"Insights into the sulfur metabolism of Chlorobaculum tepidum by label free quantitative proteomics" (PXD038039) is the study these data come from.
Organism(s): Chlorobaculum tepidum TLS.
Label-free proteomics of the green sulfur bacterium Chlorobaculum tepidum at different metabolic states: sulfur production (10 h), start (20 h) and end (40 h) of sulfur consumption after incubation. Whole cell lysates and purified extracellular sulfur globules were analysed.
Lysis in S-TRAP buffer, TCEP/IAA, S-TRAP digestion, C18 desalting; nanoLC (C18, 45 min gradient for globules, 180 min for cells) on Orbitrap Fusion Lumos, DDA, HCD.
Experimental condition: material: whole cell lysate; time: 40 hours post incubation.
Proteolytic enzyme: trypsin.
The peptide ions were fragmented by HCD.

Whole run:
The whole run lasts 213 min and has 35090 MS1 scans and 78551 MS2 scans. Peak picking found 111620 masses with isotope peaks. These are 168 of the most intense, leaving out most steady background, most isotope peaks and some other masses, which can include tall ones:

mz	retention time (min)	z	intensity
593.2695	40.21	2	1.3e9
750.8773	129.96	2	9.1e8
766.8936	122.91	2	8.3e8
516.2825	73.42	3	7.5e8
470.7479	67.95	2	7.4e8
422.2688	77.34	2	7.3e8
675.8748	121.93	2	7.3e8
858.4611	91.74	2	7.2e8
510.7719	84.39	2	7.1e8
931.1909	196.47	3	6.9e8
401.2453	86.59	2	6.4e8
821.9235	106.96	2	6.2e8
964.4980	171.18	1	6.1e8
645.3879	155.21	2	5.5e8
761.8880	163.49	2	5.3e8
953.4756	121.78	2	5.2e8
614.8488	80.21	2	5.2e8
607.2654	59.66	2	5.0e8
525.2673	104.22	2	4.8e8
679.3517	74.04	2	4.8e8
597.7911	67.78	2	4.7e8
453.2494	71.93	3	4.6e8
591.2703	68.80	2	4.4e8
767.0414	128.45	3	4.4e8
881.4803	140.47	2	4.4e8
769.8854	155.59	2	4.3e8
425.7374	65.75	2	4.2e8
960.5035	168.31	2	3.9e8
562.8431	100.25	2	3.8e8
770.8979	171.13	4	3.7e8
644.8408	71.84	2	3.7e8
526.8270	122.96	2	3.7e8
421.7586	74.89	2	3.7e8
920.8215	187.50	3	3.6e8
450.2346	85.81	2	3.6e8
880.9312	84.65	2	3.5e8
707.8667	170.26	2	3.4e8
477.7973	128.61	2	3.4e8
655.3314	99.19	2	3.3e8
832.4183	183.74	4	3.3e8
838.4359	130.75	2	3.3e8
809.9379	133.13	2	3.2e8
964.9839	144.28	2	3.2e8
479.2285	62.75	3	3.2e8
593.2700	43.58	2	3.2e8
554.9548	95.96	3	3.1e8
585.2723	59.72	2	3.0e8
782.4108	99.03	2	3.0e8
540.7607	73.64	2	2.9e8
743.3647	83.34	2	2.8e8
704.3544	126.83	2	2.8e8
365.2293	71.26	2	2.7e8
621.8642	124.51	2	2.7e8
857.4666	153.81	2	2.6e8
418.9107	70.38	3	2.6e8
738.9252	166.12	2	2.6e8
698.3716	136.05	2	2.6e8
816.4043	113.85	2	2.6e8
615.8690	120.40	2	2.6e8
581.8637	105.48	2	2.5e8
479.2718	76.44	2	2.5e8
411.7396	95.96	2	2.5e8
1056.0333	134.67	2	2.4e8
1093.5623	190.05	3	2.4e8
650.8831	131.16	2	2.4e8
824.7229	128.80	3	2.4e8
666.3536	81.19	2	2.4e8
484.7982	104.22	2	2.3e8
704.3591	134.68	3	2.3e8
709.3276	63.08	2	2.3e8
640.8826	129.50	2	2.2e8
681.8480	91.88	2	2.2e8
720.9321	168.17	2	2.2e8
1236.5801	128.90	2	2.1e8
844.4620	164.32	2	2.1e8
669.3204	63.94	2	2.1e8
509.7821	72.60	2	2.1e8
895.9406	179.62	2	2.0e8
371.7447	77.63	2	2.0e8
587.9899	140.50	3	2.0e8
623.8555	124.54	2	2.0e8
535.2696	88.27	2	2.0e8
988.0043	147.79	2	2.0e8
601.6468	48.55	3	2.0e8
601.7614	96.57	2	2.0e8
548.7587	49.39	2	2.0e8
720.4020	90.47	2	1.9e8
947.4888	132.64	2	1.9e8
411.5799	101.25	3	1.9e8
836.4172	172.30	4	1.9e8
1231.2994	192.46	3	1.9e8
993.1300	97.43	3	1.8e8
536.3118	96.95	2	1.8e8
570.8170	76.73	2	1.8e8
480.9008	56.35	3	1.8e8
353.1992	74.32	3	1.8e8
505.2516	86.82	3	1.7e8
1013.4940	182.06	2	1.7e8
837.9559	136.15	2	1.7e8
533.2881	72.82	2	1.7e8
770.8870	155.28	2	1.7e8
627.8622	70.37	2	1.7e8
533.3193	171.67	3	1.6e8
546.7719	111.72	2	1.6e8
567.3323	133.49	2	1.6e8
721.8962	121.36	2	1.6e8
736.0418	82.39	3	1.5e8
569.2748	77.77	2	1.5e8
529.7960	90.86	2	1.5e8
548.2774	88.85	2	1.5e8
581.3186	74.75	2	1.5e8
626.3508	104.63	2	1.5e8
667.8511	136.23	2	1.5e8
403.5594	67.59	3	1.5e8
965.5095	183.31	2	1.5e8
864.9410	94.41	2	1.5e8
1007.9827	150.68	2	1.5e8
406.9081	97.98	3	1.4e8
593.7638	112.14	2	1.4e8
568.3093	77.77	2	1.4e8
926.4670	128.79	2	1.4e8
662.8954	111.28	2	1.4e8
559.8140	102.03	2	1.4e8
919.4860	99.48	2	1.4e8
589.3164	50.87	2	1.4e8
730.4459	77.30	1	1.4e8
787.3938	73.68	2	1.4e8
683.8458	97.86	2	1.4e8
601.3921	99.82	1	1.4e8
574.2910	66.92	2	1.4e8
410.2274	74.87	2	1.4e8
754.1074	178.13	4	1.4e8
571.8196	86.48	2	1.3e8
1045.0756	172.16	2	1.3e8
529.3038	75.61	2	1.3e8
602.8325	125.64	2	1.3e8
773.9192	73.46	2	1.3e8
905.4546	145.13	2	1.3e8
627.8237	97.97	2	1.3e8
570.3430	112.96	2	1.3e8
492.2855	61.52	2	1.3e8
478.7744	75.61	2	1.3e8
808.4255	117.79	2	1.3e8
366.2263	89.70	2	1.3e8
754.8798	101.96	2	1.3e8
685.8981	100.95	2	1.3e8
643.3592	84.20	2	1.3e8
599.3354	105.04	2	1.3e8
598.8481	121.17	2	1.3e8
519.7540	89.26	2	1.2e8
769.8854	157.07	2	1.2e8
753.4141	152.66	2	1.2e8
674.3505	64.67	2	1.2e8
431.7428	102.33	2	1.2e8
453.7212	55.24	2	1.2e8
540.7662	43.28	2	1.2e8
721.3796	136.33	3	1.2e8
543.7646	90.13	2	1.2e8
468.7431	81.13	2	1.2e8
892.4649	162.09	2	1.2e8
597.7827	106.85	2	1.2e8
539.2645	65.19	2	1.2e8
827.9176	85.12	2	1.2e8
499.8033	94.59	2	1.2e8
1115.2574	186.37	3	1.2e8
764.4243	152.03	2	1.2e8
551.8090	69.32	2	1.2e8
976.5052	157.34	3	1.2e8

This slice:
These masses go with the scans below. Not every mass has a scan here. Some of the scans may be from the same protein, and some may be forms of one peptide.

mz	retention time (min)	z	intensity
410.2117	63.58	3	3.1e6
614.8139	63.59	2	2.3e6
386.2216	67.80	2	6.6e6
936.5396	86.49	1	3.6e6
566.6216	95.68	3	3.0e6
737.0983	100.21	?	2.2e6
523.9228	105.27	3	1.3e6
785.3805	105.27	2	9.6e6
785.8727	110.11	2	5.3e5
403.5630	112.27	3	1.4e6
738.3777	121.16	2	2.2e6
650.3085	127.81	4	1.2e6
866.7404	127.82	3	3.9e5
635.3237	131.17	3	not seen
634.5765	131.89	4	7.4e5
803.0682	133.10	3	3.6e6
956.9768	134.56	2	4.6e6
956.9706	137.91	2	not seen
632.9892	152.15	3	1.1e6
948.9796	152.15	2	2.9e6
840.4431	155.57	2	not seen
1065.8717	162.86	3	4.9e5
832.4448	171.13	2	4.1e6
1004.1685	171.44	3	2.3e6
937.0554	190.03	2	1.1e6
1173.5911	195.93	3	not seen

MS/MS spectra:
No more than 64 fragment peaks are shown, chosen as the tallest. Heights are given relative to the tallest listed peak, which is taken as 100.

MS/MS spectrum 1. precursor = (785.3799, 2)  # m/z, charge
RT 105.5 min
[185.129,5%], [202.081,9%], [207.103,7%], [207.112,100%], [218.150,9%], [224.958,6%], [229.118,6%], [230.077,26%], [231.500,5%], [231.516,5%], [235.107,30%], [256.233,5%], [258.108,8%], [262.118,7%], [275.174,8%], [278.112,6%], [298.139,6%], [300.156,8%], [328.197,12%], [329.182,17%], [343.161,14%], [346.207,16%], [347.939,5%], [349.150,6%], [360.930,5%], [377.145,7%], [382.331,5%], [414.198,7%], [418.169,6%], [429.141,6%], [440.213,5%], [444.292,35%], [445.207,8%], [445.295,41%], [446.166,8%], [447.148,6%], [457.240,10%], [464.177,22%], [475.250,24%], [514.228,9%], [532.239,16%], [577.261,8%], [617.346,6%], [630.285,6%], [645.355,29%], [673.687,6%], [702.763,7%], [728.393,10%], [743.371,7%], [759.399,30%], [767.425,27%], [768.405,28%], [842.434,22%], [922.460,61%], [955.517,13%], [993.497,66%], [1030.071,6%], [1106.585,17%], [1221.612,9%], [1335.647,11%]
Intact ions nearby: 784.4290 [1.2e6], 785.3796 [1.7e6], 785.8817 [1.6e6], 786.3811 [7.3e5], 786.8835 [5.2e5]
Assignment: SFNDLAYNGLEQAK
Confidence: 0.99
From: Basic membrane protein A (bmpA, Q8KDL1)
Peak identities: 207.112 -> a2 | 993.497 -> y9 | 922.460 -> y8 | 235.107 -> b2 | 759.399 -> y7 | 645.355 -> y6 | 230.077 -> int ND | 475.250 -> y4 | 464.177 -> b4 | 1106.585 -> y10 | 329.182 -> y3-NH3 | 346.207 -> y3 | 343.161 -> int NDL | 328.197 -> y3-H2O | 1335.647 -> y12 | 457.240 -> y4-H2O | 1221.612 -> y11 | 218.150 -> y2 | 202.081 -> int ND-CO | 300.156 -> int DLA | 446.166 -> b4-H2O | 577.261 -> b5 | 258.108 -> int EQ | 414.198 -> int NDLA | 262.118 -> int FN | 377.145 -> int FND | 630.285 -> b6-H2O | 349.150 -> b3 | 229.118 -> int DL | 447.148 -> b4-NH3 | 278.112 -> int YN | 185.129 -> int LA

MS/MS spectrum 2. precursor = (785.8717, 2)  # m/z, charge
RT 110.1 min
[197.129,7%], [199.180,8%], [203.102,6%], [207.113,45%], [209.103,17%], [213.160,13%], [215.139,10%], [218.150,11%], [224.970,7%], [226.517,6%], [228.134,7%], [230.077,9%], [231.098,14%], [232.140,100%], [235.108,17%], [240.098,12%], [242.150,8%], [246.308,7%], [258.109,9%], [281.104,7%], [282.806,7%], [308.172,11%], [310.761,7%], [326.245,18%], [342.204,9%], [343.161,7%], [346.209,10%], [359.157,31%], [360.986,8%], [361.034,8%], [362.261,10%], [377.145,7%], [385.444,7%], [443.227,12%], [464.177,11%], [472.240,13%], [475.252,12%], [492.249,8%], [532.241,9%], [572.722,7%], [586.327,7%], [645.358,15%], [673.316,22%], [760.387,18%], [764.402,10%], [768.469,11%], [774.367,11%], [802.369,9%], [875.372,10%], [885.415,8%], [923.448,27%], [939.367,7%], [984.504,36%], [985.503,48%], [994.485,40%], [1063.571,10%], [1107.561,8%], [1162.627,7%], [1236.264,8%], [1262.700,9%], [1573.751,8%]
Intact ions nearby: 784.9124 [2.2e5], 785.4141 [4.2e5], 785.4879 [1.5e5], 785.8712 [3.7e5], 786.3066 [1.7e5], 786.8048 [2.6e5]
Against scan 1, the neutral mass is about 0.98 Da heavier. Recurring here: that scan's b2, b4, y2, y3, y4 and y6. Moved by the same mass: scan 1's y7 to 760.387, y8 to 923.448, y9 to 994.485, y10 to 1107.561.
Assignment: SFNDLAYN[Deamidated]GLEQAK
Confidence: 0.99
From: Basic membrane protein A (bmpA, Q8KDL1)
Peak identities: 207.113 -> a2 | 994.485 -> y9 | 923.448 -> y8 | 760.387 -> y7 | 235.108 -> b2 | 645.358 -> y6 | 475.252 -> y4 | 464.177 -> b4 | 218.150 -> y2 | 346.209 -> y3 | 1107.561 -> y10 | 377.145 -> int FND | 343.161 -> int NDL

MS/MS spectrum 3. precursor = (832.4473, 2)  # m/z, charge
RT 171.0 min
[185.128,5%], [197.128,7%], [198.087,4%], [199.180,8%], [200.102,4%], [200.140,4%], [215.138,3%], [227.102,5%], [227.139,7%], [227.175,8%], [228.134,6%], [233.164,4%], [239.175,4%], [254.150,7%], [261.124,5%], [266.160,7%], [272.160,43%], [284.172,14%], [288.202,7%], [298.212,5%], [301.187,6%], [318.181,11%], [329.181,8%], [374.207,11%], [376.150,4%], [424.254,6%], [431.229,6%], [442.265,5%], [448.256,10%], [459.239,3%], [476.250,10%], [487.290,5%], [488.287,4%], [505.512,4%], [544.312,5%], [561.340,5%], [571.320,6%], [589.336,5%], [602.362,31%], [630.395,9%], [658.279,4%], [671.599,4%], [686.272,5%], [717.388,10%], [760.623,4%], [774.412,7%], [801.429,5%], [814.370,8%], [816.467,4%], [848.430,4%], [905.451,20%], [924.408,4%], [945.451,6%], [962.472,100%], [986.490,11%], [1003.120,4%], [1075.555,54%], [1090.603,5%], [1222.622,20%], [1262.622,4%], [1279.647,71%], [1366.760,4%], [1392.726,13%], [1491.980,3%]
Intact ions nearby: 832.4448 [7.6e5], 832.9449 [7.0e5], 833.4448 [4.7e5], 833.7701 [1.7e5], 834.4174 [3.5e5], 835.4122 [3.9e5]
Assignment: TGIIGFIGGMDSNIIR
Confidence: 0.99
From: Basic membrane protein A (bmpA, Q8KDL1)
Peak identities: 962.472 -> y9 | 1279.647 -> y12 | 1075.555 -> y10 | 272.160 -> b3 | 602.362 -> y5 | 905.451 -> y8 | 1222.622 -> y11 | 1392.726 -> y13 | 318.181 -> int IGF | 717.388 -> y6 | 199.180 -> int II-CO | 227.175 -> int II | 254.150 -> b3-H2O | 288.202 -> y2 | 424.254 -> b5-H2O | 945.451 -> y9-NH3 | 571.320 -> b6-H2O | 228.134 -> int NI | 561.340 -> a6 | 442.265 -> b5 | 589.336 -> b6 | 200.140 -> int NI-CO | 848.430 -> y7 | 1262.622 -> y12-NH3 | 816.467 -> b9

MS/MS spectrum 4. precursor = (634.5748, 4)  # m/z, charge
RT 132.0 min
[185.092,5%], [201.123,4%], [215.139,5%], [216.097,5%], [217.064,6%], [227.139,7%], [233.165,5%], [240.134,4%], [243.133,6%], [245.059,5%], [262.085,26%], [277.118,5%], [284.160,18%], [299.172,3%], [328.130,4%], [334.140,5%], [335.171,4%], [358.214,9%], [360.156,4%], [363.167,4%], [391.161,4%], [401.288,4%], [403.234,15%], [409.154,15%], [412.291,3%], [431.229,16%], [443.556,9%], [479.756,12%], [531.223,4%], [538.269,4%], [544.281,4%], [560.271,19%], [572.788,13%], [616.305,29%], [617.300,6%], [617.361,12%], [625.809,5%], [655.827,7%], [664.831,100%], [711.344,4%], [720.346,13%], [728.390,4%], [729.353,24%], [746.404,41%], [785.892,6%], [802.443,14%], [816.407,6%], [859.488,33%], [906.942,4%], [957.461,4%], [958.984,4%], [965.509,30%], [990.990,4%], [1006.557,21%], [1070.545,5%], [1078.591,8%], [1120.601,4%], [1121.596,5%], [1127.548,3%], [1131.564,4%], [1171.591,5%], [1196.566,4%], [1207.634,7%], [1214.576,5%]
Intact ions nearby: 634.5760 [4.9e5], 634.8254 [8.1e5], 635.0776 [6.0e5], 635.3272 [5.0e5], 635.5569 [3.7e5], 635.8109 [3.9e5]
Assignment: KLGIQFDYIEPSGEGADREAALR
Confidence: 0.90
From: Basic membrane protein A (bmpA, Q8KDL1)
Peak identities: 664.831 -> y13^2+ | 965.509 -> b8 | 616.305 -> y12^2+ | 729.353 -> y14^2+ | 802.443 -> b7 | 720.346 -> y14-H2O^2+ | 572.788 -> y11^2+ | 479.756 -> y9^2+ | 443.556 -> y13^3+ | 358.214 -> y6^2+ | 1078.591 -> b9 | 1207.634 -> b10 | 655.827 -> y13-H2O^2+ | 785.892 -> y15^2+ | 243.133 -> int IE | 185.092 -> int PS | 215.139 -> int IE-CO | 1214.576 -> y12-NH3 | 391.161 -> int QFD | 544.281 -> y10^2+ | 299.172 -> int GIQ | 1127.548 -> y11-NH3 | 412.291 -> b4
Probably mixed in: M[Oxidation]NFIESELLR, 2+, precursor 634.32. Ions: 262.085 -> b2 | 401.288 -> y3 | 409.154 -> b3 | 617.361 -> y5 | 746.404 -> y6 | 859.488 -> y7 | 1006.557 -> y8 | 1120.601 -> y9

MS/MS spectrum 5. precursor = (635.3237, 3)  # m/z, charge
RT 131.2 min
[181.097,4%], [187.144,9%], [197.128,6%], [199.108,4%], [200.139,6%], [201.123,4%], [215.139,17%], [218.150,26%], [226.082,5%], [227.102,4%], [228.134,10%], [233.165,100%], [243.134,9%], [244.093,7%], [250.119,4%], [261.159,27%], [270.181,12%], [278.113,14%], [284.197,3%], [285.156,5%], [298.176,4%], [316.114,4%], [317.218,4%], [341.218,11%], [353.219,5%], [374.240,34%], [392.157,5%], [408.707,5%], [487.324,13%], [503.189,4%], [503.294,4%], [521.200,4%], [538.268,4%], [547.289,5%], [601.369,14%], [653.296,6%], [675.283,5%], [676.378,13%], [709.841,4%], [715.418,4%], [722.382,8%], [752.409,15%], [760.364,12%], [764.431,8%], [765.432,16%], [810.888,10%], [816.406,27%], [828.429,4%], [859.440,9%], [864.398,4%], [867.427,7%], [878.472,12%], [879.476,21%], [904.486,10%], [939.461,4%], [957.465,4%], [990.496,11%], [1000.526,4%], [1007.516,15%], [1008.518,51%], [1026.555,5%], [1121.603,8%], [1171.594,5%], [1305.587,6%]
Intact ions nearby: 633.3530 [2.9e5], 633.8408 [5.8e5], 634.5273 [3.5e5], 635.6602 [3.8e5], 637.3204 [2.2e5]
Assignment: AVLTTIDEAMHGKFEGGK
Confidence: 0.90
From: Basic membrane protein A (bmpA, Q8KDL1)
Peak identities: 261.159 -> y3 | 760.364 -> y14^2+ | 810.888 -> y15^2+ | 859.440 -> y8 | 722.382 -> y7 | 867.427 -> y16^2+ | 1305.587 -> y12 | 653.296 -> y12^2+ | 709.841 -> y13^2+ | 284.197 -> b3

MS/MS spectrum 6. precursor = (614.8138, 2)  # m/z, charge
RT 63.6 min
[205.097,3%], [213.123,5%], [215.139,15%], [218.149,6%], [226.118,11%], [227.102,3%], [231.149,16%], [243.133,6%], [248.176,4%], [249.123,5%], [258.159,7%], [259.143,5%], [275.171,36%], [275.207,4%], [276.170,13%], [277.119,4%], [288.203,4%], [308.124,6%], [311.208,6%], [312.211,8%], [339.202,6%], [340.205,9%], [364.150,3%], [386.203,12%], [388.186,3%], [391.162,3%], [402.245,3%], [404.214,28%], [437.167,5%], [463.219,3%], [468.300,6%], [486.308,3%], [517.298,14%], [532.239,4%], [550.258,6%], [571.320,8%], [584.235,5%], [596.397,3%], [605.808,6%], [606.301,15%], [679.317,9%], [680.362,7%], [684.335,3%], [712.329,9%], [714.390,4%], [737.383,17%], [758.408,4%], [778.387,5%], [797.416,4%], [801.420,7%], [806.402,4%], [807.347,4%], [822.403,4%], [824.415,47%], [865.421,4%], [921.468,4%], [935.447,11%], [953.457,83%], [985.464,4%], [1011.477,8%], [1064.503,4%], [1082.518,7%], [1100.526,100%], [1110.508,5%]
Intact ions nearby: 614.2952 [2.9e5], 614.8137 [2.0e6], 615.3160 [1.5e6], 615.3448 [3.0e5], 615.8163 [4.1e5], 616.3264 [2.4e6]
Assignment: KFESGYIEGAK
Confidence: 0.99
From: Basic membrane protein A (bmpA, Q8KDL1)
Peak identities: 1100.526 -> y10 | 953.457 -> y9 | 824.415 -> y8 | 275.171 -> y3 | 404.214 -> y4 | 737.383 -> y7 | 215.139 -> int IE-CO | 606.301 -> precursor-NH3^2+ | 517.298 -> y5 | 276.170 -> b2 | 386.203 -> y4-H2O | 935.447 -> y9-H2O | 712.329 -> b6 | 1011.477 -> b9 | 258.159 -> b2-H2O | 1082.518 -> b10 | 680.362 -> y6 | 308.124 -> int SGY | 243.133 -> int IE | 605.808 -> precursor-H2O^2+ | 218.149 -> y2 | 249.123 -> int FE-CO | 259.143 -> b2-NH3 | 437.167 -> int ESGY | 1064.503 -> b10-H2O | 532.239 -> b5-NH3 | 277.119 -> int FE | 806.402 -> y8-H2O | 248.176 -> a2 | 388.186 -> b3-NH3 | 684.335 -> a6 | 364.150 -> int FES | 463.219 -> int GYIE

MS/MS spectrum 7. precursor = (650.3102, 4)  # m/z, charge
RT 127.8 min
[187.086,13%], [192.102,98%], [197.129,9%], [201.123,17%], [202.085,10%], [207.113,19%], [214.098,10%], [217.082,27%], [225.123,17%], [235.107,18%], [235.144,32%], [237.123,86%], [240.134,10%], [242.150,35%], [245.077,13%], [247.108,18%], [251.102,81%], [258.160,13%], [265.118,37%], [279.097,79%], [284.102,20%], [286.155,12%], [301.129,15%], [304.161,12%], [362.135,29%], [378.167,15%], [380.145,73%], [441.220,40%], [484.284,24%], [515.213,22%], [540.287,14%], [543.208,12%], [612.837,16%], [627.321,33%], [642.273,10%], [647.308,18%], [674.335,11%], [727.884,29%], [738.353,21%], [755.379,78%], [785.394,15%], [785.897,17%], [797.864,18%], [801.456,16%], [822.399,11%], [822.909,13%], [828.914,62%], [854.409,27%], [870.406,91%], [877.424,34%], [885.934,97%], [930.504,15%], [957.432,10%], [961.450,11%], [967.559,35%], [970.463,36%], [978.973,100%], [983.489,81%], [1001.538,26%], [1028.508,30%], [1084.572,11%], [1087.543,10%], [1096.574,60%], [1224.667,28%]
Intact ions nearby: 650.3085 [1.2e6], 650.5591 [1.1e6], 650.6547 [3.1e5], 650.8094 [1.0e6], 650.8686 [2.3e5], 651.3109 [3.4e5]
Assignment: YTDYVWNSDTEKLIDQSVHER
Confidence: 0.99
From: Basic membrane protein A (bmpA, Q8KDL1)
Peak identities: 978.973 -> y16^2+ | 885.934 -> y15^2+ | 870.406 -> y7 | 237.123 -> a2 | 251.102 -> int DY-CO | 983.489 -> y8 | 279.097 -> int DY | 755.379 -> y6 | 380.145 -> b3 | 828.914 -> y14^2+ | 1096.574 -> y9 | 441.220 -> y3 | 265.118 -> b2 | 970.463 -> y16-NH3^2+ | 877.424 -> y15-NH3^2+ | 627.321 -> y5 | 1028.508 -> y17^2+ | 727.884 -> y12^2+ | 362.135 -> b3-H2O | 1224.667 -> y10 | 217.082 -> int TD | 515.213 -> a4 | 738.353 -> y6-NH3 | 247.108 -> b2-H2O | 785.897 -> y13^2+ 13C | 612.837 -> y10^2+ | 378.167 -> int DYV | 785.394 -> y13^2+ | 301.129 -> int WN | 540.287 -> y4 | 258.160 -> int VW-CO | 304.161 -> y2 | 286.155 -> int VW | 543.208 -> b4 | 642.273 -> b5

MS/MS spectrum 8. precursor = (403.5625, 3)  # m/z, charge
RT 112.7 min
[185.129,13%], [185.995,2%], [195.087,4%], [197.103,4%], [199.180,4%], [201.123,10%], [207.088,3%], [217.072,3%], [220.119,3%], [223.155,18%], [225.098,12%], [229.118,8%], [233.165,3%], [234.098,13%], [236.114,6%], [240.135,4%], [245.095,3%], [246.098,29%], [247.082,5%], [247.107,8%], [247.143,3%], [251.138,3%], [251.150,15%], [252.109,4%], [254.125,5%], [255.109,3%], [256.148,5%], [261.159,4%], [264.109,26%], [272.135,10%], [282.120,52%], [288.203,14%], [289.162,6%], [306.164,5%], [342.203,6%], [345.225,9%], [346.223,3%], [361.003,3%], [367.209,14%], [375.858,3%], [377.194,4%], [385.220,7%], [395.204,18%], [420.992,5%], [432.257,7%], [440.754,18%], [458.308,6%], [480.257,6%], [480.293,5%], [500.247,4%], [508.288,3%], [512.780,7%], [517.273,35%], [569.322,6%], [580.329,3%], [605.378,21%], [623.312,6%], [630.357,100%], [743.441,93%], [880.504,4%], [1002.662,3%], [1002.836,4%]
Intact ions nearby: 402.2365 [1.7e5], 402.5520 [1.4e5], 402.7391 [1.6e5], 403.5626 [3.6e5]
Assignment: ALGSHLIDLNR
Confidence: 0.99
From: Oxidoreductase, Gfo/Idh/MocA family (CT0373, Q8KFF4)
Peak identities: 630.357 -> y5 | 743.441 -> y6 | 282.120 -> int GSH | 517.273 -> y4 | 264.109 -> int GSH-H2O | 223.155 -> int HL-CO | 440.754 -> y7^2+ | 395.204 -> int LGSH | 251.150 -> int HL | 185.129 -> b2 | 225.098 -> int SH | 272.135 -> y2-NH3 | 201.123 -> int ID-CO | 229.118 -> int ID | 512.780 -> y9^2+ | 385.220 -> y3-NH3 | 342.203 -> int LID | 569.322 -> y10^2+ | 289.162 -> y2 | 880.504 -> y7 | 500.247 -> y4-NH3 | 197.103 -> int SH-CO | 207.088 -> int SH-H2O

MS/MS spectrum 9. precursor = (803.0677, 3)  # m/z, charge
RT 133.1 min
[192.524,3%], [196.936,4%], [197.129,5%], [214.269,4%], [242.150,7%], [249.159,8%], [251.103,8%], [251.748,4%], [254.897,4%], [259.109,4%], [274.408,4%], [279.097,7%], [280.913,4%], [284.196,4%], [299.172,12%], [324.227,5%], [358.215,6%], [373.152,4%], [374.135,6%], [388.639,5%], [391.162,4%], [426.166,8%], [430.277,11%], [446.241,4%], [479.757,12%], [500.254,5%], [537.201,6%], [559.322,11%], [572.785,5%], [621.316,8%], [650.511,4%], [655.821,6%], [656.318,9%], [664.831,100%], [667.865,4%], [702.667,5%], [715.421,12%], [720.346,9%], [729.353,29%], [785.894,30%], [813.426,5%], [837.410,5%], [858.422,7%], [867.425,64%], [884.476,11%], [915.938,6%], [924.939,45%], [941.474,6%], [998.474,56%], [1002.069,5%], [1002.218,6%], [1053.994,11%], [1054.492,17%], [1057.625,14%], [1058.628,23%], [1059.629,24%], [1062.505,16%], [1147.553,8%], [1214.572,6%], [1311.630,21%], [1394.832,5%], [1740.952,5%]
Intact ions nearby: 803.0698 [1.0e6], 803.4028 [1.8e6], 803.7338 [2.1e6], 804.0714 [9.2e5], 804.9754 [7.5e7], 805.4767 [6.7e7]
Compared with scan 4, this peptide measures about 128.09 Da lighter. Recurring here: that scan's y6^2+, y9^2+, y11^2+, y13^2+, y14^2+ and y15^2+. Moved by the same mass: that scan's b4 to 284.196 (b3 here), b8 to 837.410 (b7 here).
Assignment: LGIQFDYIEPSGEGADREAALR
Confidence: 0.99
From: Basic membrane protein A (bmpA, Q8KDL1)
Peak identities: 664.831 -> y13^2+ | 867.425 -> y16^2+ | 998.474 -> y18^2+ | 924.939 -> b17^2+ | 785.894 -> y15^2+ | 729.353 -> y14^2+ | 1311.630 -> y13-NH3 | 1054.492 -> y19-NH3^2+ 13C | 1062.505 -> y19^2+ | 479.757 -> y9^2+ | 299.172 -> int GIQ | 715.421 -> y6 | 1053.994 -> y19-NH3^2+ | 430.277 -> y4 | 559.322 -> b5 | 720.346 -> y14-H2O^2+ | 656.318 -> y13-NH3^2+ | 426.166 -> int FDY | 1147.553 -> y21^2+ | 251.103 -> int DY-CO | 242.150 -> int IQ | 858.422 -> y16-H2O^2+ | 279.097 -> int DY | 915.938 -> b17-H2O^2+ | 941.474 -> y9-NH3 | 358.215 -> y6^2+ | 655.821 -> y13-H2O^2+ | 1214.572 -> y12-NH3 | 572.785 -> y11^2+ | 837.410 -> b7 | 813.426 -> y7-NH3 | 446.241 -> int GIQF | 284.196 -> b3 | 391.162 -> int QFD

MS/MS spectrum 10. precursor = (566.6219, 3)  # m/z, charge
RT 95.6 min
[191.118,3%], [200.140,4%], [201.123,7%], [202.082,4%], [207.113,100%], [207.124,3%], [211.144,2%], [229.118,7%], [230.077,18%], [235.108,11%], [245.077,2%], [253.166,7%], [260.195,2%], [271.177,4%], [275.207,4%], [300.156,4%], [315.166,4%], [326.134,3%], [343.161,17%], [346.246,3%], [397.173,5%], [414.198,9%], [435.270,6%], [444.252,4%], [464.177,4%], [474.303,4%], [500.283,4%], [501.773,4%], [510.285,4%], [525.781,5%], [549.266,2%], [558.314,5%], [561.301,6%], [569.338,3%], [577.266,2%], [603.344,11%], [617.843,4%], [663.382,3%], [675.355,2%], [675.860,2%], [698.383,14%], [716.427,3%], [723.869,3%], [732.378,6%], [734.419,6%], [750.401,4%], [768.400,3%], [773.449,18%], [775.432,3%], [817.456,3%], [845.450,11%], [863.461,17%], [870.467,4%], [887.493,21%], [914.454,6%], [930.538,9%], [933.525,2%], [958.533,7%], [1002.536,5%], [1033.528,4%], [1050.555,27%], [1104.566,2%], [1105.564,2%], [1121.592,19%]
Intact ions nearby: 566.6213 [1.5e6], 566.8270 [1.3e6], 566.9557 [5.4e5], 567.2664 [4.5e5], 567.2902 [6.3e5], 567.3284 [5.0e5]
Against scan 1, the neutral mass is about 128.10 Da heavier. Shared peaks include scan 1's b2, b4 and b5. Moved by the same mass: scan 1's y2 to 346.246 (y3 here), y3 to 474.303 (y4 here), y4 to 603.344 (y5 here), y6 to 773.449 (y7 here), y7 to 887.493 (y8 here).
Assignment: SFNDLAYNGLEQAKK
Confidence: 0.99
From: Basic membrane protein A (bmpA, Q8KDL1)
Peak identities: 207.113 -> a2 | 1050.555 -> y9 | 887.493 -> y8 | 1121.592 -> y10 | 230.077 -> int ND | 773.449 -> y7 | 343.161 -> int NDL | 235.108 -> b2 | 603.344 -> y5 | 414.198 -> int NDLA | 229.118 -> int DL | 201.123 -> int DL-CO | 732.378 -> y13^2+ | 561.301 -> y10^2+ | 525.781 -> y9^2+ | 474.303 -> y4 | 617.843 -> y11^2+ | 1033.528 -> y9-NH3 | 275.207 -> y2 | 464.177 -> b4 | 200.140 -> int AK | 870.467 -> y8-NH3 | 444.252 -> y8^2+ | 300.156 -> int DLA | 202.082 -> int ND-CO | 723.869 -> y13-NH3^2+ | 716.427 -> y6 | 346.246 -> y3 | 549.266 -> a5 | 675.860 -> y12^2+ 13C | 1105.564 -> y10-NH3 13C | 577.266 -> b5 | 675.355 -> y12^2+ | 1104.566 -> y10-NH3

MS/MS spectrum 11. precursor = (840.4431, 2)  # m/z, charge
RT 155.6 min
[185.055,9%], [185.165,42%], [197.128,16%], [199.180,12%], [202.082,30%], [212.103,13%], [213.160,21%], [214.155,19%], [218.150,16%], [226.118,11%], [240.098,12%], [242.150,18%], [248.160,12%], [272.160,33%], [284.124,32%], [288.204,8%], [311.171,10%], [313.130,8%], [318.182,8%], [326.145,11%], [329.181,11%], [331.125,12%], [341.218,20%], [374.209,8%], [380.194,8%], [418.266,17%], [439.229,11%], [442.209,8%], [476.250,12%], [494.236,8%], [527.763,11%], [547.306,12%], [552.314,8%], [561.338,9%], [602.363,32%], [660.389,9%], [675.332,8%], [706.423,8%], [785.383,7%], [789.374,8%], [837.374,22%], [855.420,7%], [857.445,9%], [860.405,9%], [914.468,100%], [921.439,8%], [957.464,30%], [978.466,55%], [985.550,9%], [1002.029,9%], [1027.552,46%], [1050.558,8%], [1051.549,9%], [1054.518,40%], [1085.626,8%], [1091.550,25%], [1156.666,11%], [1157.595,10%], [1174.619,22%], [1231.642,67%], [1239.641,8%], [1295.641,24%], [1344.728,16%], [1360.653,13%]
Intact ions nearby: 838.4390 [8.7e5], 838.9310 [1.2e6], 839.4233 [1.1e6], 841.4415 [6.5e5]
Against scan 3, the neutral mass is about 15.99 Da heavier. Shared peaks include that scan's b3, y2 and y5. Moved by the same mass: scan 3's y8 to 921.439, y9 to 978.466, y10 to 1091.550, y12 to 1295.641.
Assignment: TGIIGFIGGM[Oxidation]DSNIIR
Confidence: 0.90
From: Basic membrane protein A (bmpA, Q8KDL1)
Peak identities: 914.468 -> y9-CH4SO | 1231.642 -> y12-CH4SO | 978.466 -> y9 | 1027.552 -> y10-CH4SO | 272.160 -> b3 | 602.363 -> y5 | 1091.550 -> y10 | 1295.641 -> y12 | 1174.619 -> y11-CH4SO | 1344.728 -> y13-CH4SO | 857.445 -> y8-CH4SO | 921.439 -> y8 | 288.204 -> y2

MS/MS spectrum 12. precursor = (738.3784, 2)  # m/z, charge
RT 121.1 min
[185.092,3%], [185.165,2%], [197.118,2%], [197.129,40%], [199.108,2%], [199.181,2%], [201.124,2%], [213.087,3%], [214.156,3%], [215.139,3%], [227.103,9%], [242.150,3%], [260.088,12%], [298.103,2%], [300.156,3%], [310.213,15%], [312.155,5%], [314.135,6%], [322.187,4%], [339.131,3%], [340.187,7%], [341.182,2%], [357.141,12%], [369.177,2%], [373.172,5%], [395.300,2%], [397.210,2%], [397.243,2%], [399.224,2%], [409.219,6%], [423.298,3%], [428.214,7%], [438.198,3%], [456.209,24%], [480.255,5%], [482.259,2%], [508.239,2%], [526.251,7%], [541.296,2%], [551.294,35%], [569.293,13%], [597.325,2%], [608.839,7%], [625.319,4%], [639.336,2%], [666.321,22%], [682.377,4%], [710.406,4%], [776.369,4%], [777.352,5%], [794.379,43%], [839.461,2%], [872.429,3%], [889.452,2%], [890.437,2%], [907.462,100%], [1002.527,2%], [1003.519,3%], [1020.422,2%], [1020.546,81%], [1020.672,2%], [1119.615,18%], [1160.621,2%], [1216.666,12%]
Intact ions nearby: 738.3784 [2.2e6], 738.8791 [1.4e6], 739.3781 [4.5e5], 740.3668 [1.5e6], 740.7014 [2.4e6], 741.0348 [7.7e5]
Assignment: SGDPVILQDAASFR
Confidence: 0.99
From: Oxidoreductase, Gfo/Idh/MocA family (CT0373, Q8KFF4)
Peak identities: 907.462 -> y8 | 1020.546 -> y9 | 794.379 -> y7 | 197.129 -> int PV | 551.294 -> y5 | 456.209 -> b5 | 666.321 -> y6 | 1119.615 -> y10 | 310.213 -> int PVI | 569.293 -> b6 | 357.141 -> b4 | 260.088 -> b3 | 1216.666 -> y11 | 428.214 -> a5 | 608.839 -> y11^2+ | 409.219 -> y3 | 777.352 -> y7-NH3 | 480.255 -> y4 | 312.155 -> int DPV | 776.369 -> y7-H2O | 682.377 -> b7 | 322.187 -> y2 | 185.092 -> int DP-CO | 1003.519 -> y9-NH3 | 438.198 -> b5-H2O | 213.087 -> int DP | 214.156 -> int LQ-CO | 339.131 -> b4-H2O | 423.298 -> int PVIL | 242.150 -> int LQ | 541.296 -> a6 | 1002.527 -> y9-H2O | 369.177 -> int GDPV | 890.437 -> y8-NH3 | 889.452 -> y8-H2O

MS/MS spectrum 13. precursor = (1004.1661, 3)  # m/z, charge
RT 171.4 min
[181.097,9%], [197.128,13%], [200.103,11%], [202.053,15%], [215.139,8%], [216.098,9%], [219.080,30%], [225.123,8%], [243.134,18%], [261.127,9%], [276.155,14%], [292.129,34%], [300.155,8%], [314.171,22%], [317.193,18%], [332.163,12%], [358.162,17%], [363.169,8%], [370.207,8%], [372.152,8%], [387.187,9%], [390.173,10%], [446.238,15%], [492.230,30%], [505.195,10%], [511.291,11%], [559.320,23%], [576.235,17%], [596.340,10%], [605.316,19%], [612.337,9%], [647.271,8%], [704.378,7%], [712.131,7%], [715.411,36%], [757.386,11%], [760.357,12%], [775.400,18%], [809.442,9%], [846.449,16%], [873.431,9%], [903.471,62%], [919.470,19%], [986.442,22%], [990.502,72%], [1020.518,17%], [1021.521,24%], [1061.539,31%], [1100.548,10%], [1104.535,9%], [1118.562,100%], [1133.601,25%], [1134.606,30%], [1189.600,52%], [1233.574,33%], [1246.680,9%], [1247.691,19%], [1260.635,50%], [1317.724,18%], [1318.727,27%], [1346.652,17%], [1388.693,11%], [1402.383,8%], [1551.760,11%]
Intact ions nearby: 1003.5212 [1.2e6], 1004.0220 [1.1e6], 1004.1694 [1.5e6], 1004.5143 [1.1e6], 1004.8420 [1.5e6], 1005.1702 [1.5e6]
Assignment: EIALGQYSQGADIIYQAAGASGMGVIEAAR
Confidence: 0.99
From: Basic membrane protein A (bmpA, Q8KDL1)
Peak identities: 1118.562 -> b11 | 903.471 -> y9 | 1189.600 -> y13 | 1260.635 -> y14 | 715.411 -> y7 | 292.129 -> int QY | 1233.574 -> b12 | 1061.539 -> y11 | 559.320 -> y5 | 314.171 -> b3 | 775.400 -> b7 | 243.134 -> b2 | 317.193 -> y3 | 1346.652 -> b13 | 846.449 -> y8 | 446.238 -> y4 | 1551.760 -> y16 | 1388.693 -> y15 | 757.386 -> b7-H2O | 200.103 -> int QA | 1100.548 -> b11-H2O | 216.098 -> int SQ | 612.337 -> b6 | 215.139 -> a2 | 225.123 -> b2-H2O | 370.207 -> int ALGQ | 363.169 -> int YQA | 372.152 -> int QGAD | 300.155 -> int ADI
Probably mixed in: AM[Oxidation]LEDIAILTGGTVISEEK, 2+, precursor 1003.52. Ions: 219.080 -> b2 | 276.155 -> y2 | 332.163 -> b3 | 492.230 -> y4 | 576.235 -> b5 | 605.316 -> y5 | 704.378 -> y6 | 760.357 -> b7 | 919.470 -> y9 | 1020.518 -> y10 | 1133.601 -> y11 | 1317.724 -> y13

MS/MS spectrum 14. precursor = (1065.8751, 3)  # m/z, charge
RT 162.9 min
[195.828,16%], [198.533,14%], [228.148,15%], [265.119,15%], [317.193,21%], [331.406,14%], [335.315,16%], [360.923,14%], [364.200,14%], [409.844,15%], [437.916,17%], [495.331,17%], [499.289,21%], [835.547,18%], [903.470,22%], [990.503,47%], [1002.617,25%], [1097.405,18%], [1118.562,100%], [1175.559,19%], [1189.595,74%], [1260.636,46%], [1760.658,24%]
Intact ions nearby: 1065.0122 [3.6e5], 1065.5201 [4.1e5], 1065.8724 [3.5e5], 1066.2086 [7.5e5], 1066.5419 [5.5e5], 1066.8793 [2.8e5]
Relative to scan 13, the neutral mass is about 185.13 Da heavier. Shared peaks include scan 13's y3, y9, y13 and y14. Moved by the same mass: scan 13's b3 to 499.289 (b5 here).
Assignment: GKEIALGQYSQGADIIYQAAGASGMGVIEAAR
Confidence: 0.60
From: Basic membrane protein A (bmpA, Q8KDL1), if the peptide is right
Peak identities: 1118.562 -> y12 | 1189.595 -> y13 | 990.503 -> y10 | 1260.636 -> y14 | 903.470 -> y9 | 499.289 -> b5 | 317.193 -> y3 | 228.148 -> y2-H2O

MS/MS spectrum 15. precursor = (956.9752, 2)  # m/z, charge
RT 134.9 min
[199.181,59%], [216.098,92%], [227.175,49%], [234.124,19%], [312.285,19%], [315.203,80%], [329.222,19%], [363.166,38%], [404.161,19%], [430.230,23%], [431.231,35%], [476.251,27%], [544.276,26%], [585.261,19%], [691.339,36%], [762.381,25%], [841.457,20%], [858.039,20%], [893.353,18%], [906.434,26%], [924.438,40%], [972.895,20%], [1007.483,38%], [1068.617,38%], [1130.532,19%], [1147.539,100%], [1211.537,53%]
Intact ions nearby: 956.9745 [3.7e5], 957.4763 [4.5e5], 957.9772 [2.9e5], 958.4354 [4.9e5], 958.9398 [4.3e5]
Assignment: LITNFIGM[Oxidation]TGSAFNDPAK
Confidence: 0.99
From: Basic membrane protein A (bmpA, Q8KDL1)
Peak identities: 1147.539 -> y12-CH4SO | 216.098 -> int TN | 315.203 -> y3 | 199.181 -> a2 | 1211.537 -> y12 | 227.175 -> b2 | 1007.483 -> y10 | 363.166 -> int TNF | 691.339 -> y6 | 476.251 -> int ITNF | 544.276 -> y5 | 906.434 -> y9 | 762.381 -> y7 | 430.230 -> y4

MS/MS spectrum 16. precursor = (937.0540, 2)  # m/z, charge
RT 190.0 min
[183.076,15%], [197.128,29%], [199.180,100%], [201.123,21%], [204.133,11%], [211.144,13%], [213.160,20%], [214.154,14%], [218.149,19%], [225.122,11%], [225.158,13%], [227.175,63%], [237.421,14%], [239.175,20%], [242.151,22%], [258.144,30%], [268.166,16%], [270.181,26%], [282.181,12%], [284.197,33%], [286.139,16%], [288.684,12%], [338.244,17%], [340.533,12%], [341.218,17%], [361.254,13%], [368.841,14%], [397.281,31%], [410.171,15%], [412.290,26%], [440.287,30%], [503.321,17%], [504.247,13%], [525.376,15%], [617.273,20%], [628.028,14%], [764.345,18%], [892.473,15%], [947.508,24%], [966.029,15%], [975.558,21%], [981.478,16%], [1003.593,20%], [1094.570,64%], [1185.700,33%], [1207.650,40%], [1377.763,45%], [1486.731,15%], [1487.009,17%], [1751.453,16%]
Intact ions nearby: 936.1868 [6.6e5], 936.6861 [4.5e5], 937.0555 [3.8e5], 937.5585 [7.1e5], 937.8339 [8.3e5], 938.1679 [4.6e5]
Assignment: LIIGVGLLFTDDITAIAK
Confidence: 0.90
From: Basic membrane protein A (bmpA, Q8KDL1)
Peak identities: 199.180 -> a2 | 1094.570 -> y10 | 227.175 -> b2 | 1377.763 -> y13 | 1207.650 -> y11 | 284.197 -> int IIG | 397.281 -> b4 | 270.181 -> int IGV | 947.508 -> y9 | 201.123 -> y2-NH3 | 218.149 -> y2 | 503.321 -> y5

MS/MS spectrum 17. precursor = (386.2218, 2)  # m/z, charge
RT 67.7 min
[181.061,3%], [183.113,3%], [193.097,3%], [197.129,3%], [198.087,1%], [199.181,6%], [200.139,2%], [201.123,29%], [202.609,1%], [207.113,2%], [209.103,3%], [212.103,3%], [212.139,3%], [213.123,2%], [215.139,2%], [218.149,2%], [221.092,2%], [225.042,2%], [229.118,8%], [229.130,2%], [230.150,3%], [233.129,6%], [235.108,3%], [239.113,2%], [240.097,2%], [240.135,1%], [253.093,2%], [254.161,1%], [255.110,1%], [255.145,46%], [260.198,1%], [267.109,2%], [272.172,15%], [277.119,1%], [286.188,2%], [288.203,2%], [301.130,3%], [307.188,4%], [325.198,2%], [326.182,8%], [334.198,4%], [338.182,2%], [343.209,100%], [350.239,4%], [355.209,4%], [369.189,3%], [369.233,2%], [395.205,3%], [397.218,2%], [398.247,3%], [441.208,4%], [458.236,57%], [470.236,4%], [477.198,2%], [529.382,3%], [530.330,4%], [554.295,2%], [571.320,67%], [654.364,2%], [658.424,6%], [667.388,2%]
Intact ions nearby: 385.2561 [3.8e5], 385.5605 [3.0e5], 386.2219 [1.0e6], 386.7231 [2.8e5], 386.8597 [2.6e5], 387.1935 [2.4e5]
Assignment: SLIDAPR
Confidence: 0.99
From: Oxidoreductase, Gfo/Idh/MocA family (CT0373, Q8KFF4)
Peak identities: 343.209 -> y3 | 571.320 -> y5 | 458.236 -> y4 | 255.145 -> y2-NH3 | 201.123 -> b2 | 272.172 -> y2 | 229.118 -> int ID | 326.182 -> y3-NH3 | 441.208 -> y4-NH3 | 183.113 -> b2-H2O | 325.198 -> y3-H2O | 554.295 -> y5-NH3 | 254.161 -> y2-H2O

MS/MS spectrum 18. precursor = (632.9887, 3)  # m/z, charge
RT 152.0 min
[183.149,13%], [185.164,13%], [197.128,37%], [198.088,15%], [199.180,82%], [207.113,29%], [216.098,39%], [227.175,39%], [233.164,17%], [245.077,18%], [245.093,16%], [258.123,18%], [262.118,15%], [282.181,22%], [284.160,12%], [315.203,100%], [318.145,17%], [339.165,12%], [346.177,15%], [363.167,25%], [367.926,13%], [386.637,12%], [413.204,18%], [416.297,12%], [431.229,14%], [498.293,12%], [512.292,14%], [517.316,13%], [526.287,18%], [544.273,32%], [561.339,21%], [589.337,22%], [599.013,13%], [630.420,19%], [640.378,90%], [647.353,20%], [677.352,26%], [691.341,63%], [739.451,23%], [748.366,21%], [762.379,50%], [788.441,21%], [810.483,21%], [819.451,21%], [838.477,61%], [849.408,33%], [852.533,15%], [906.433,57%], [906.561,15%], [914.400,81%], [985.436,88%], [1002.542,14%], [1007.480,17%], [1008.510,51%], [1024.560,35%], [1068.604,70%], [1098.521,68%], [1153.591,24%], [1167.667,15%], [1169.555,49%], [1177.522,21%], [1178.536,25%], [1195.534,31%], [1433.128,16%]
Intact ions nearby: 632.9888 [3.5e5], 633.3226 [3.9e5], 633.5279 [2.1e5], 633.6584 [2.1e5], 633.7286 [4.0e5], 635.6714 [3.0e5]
Against scan 15, the neutral mass is about 15.99 Da lighter. Shared peaks include that scan's b2, y3, y5, y6, y7, y9 and y10. Moved by the same mass: scan 15's y12 to 1195.534.
Assignment: LITNFIGMTGSAFNDPAK
Confidence: 0.99
From: Basic membrane protein A (bmpA, Q8KDL1)
Peak identities: 315.203 -> y3 | 199.180 -> a2 | 691.341 -> y6 | 906.433 -> y9 | 762.379 -> y7 | 227.175 -> b2 | 216.098 -> int GSA | 849.408 -> y8 | 544.273 -> y5 | 1195.534 -> y12 | 363.167 -> int TNF | 589.337 -> b5 | 1177.522 -> y12-H2O | 561.339 -> a5 | 413.204 -> y4-NH3 | 1007.480 -> y10 | 346.177 -> y6^2+ | 198.088 -> int GSA-H2O
Probably mixed in: VARPDLSVWVGTGDGDALSIGGNHYIHTVR, 5+, precursor 633.33. Ions: 512.292 -> y4 | 788.441 -> y6 | 838.477 -> b8 | 1024.560 -> b9 | 1153.591 -> y10

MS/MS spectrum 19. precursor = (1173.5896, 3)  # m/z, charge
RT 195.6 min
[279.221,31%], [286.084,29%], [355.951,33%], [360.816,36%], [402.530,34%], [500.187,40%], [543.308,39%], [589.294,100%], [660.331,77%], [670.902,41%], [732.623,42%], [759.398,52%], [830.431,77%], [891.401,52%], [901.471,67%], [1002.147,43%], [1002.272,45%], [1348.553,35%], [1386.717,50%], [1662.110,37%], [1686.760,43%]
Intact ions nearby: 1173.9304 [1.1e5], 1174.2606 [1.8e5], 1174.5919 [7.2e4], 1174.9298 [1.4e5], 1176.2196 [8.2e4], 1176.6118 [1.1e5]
Assignment: IGFIGSGWAQVAQAPAFSLMEDVELAAVASPTER
Confidence: 0.60
From: Oxidoreductase, Gfo/Idh/MocA family (CT0373, Q8KFF4), if the peptide is right
Peak identities: 589.294 -> y5 | 660.331 -> y6 | 830.431 -> y8 | 901.471 -> y9 | 759.398 -> y7 | 1386.717 -> b14

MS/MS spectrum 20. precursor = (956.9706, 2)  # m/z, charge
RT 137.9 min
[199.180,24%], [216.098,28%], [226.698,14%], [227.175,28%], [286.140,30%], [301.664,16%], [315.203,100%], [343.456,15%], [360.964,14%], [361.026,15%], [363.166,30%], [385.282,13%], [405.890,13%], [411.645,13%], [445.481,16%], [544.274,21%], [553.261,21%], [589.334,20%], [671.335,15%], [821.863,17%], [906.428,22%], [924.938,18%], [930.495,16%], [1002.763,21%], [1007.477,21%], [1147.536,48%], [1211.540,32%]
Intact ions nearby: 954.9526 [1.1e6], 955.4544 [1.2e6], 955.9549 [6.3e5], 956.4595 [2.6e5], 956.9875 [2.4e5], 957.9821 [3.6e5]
Same precursor as scan 15, but 3 min later. The peaks in common include that scan's b2, y3, y5, y9, y10 and y12.
Assignment: LITNFIGM[Oxidation]TGSAFNDPAK
Confidence: 0.90
From: Basic membrane protein A (bmpA, Q8KDL1)
Peak identities: 315.203 -> y3 | 1147.536 -> y12-CH4SO | 1211.540 -> y12 | 363.166 -> int TNF | 216.098 -> int TN | 227.175 -> b2 | 199.180 -> a2 | 906.428 -> y9 | 1007.477 -> y10 | 544.274 -> y5 | 589.334 -> b5

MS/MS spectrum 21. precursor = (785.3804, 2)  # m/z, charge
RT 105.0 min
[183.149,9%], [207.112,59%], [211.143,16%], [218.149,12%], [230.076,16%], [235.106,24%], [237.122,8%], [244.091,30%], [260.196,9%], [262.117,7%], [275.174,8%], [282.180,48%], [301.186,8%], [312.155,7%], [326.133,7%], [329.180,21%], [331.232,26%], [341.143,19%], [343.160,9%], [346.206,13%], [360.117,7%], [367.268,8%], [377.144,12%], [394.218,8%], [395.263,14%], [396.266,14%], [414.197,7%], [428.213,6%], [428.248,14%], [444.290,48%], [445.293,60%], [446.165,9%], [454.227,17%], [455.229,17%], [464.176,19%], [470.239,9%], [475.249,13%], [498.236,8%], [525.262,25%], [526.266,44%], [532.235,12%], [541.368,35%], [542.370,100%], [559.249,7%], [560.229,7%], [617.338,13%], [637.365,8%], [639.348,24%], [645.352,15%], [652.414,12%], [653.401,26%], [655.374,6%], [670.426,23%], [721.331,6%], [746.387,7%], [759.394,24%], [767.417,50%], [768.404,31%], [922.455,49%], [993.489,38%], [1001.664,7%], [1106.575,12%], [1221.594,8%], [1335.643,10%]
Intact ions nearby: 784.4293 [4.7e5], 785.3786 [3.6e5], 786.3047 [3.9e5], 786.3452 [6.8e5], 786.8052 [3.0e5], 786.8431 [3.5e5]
The same precursor as scan 1. Recurring here: that scan's y4, y6, y7, y8, y9, y10, y11 and y12.
Assignment: SFNDLAYNGLEQAK
Confidence: 0.99
From: Basic membrane protein A (bmpA, Q8KDL1)
Peak identities: 207.112 -> a2 | 922.455 -> y8 | 993.489 -> y9 | 759.394 -> y7 | 235.106 -> b2 | 329.180 -> y3-NH3 | 464.176 -> b4 | 645.352 -> y6 | 475.249 -> y4 | 346.206 -> y3 | 377.144 -> int FND | 1106.575 -> y10 | 218.149 -> y2 | 1335.643 -> y12 | 446.165 -> b4-H2O | 343.160 -> int NDL | 1221.594 -> y11 | 559.249 -> b5-H2O | 414.197 -> int NDLA | 560.229 -> b5-NH3 | 428.213 -> int GLEQ

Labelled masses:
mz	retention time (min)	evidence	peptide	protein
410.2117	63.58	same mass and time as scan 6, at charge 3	KFESGYIEGAK	bmpA
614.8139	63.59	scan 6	KFESGYIEGAK	bmpA
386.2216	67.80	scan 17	SLIDAPR	Oxidoreductase, Gfo/Idh/MocA family (Q8KFF4)
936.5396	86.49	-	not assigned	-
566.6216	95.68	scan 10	SFNDLAYNGLEQAKK	bmpA
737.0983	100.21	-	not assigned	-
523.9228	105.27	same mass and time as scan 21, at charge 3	SFNDLAYNGLEQAK	bmpA
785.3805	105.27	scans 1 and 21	SFNDLAYNGLEQAK	bmpA
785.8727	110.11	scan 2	SFNDLAYN[Deamidated]GLEQAK	bmpA
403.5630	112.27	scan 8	ALGSHLIDLNR	Oxidoreductase, Gfo/Idh/MocA family (Q8KFF4)
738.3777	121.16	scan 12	SGDPVILQDAASFR	Oxidoreductase, Gfo/Idh/MocA family (Q8KFF4)
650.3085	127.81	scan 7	YTDYVWNSDTEKLIDQSVHER	bmpA
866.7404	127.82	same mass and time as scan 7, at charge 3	YTDYVWNSDTEKLIDQSVHER	bmpA
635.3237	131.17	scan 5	AVLTTIDEAMHGKFEGGK	bmpA
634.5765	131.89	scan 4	KLGIQFDYIEPSGEGADREAALR	bmpA
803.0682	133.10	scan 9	LGIQFDYIEPSGEGADREAALR	bmpA
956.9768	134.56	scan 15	LITNFIGM[Oxidation]TGSAFNDPAK	bmpA
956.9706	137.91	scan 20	LITNFIGM[Oxidation]TGSAFNDPAK	bmpA
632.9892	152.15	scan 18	LITNFIGMTGSAFNDPAK	bmpA
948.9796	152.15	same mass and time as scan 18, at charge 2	LITNFIGMTGSAFNDPAK	bmpA
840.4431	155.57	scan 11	TGIIGFIGGM[Oxidation]DSNIIR	bmpA
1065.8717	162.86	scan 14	GKEIALGQYSQGADIIYQAAGASGMGVIEAAR (uncertain)	bmpA, if the peptide is right
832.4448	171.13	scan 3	TGIIGFIGGMDSNIIR	bmpA
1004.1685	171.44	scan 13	EIALGQYSQGADIIYQAAGASGMGVIEAAR	bmpA
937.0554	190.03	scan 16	LIIGVGLLFTDDITAIAK	bmpA
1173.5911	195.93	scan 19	IGFIGSGWAQVAQAPAFSLMEDVELAAVASPTER (uncertain)	Oxidoreductase, Gfo/Idh/MocA family (Q8KFF4), if the peptide is right

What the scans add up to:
- Scans 1, 2, 3, 4, 5, 6, 7, 9, 10, 11, 13, 15, 16, 18, 20 and 21: 11 peptides of Basic membrane protein A (bmpA, Q8KDL1). These scans cover residues 56-93, 103-120, 168-194, 202-219, 222-251, 283-300 and 310-330 of its 347 residues. Scan 14 may belong here too.
- Scans 8, 12 and 17: 3 peptides of Oxidoreductase, Gfo/Idh/MocA family (CT0373, Q8KFF4). These scans cover residues 181-191, 291-297 and 344-357 of its 381 residues. Scan 19 may belong here too.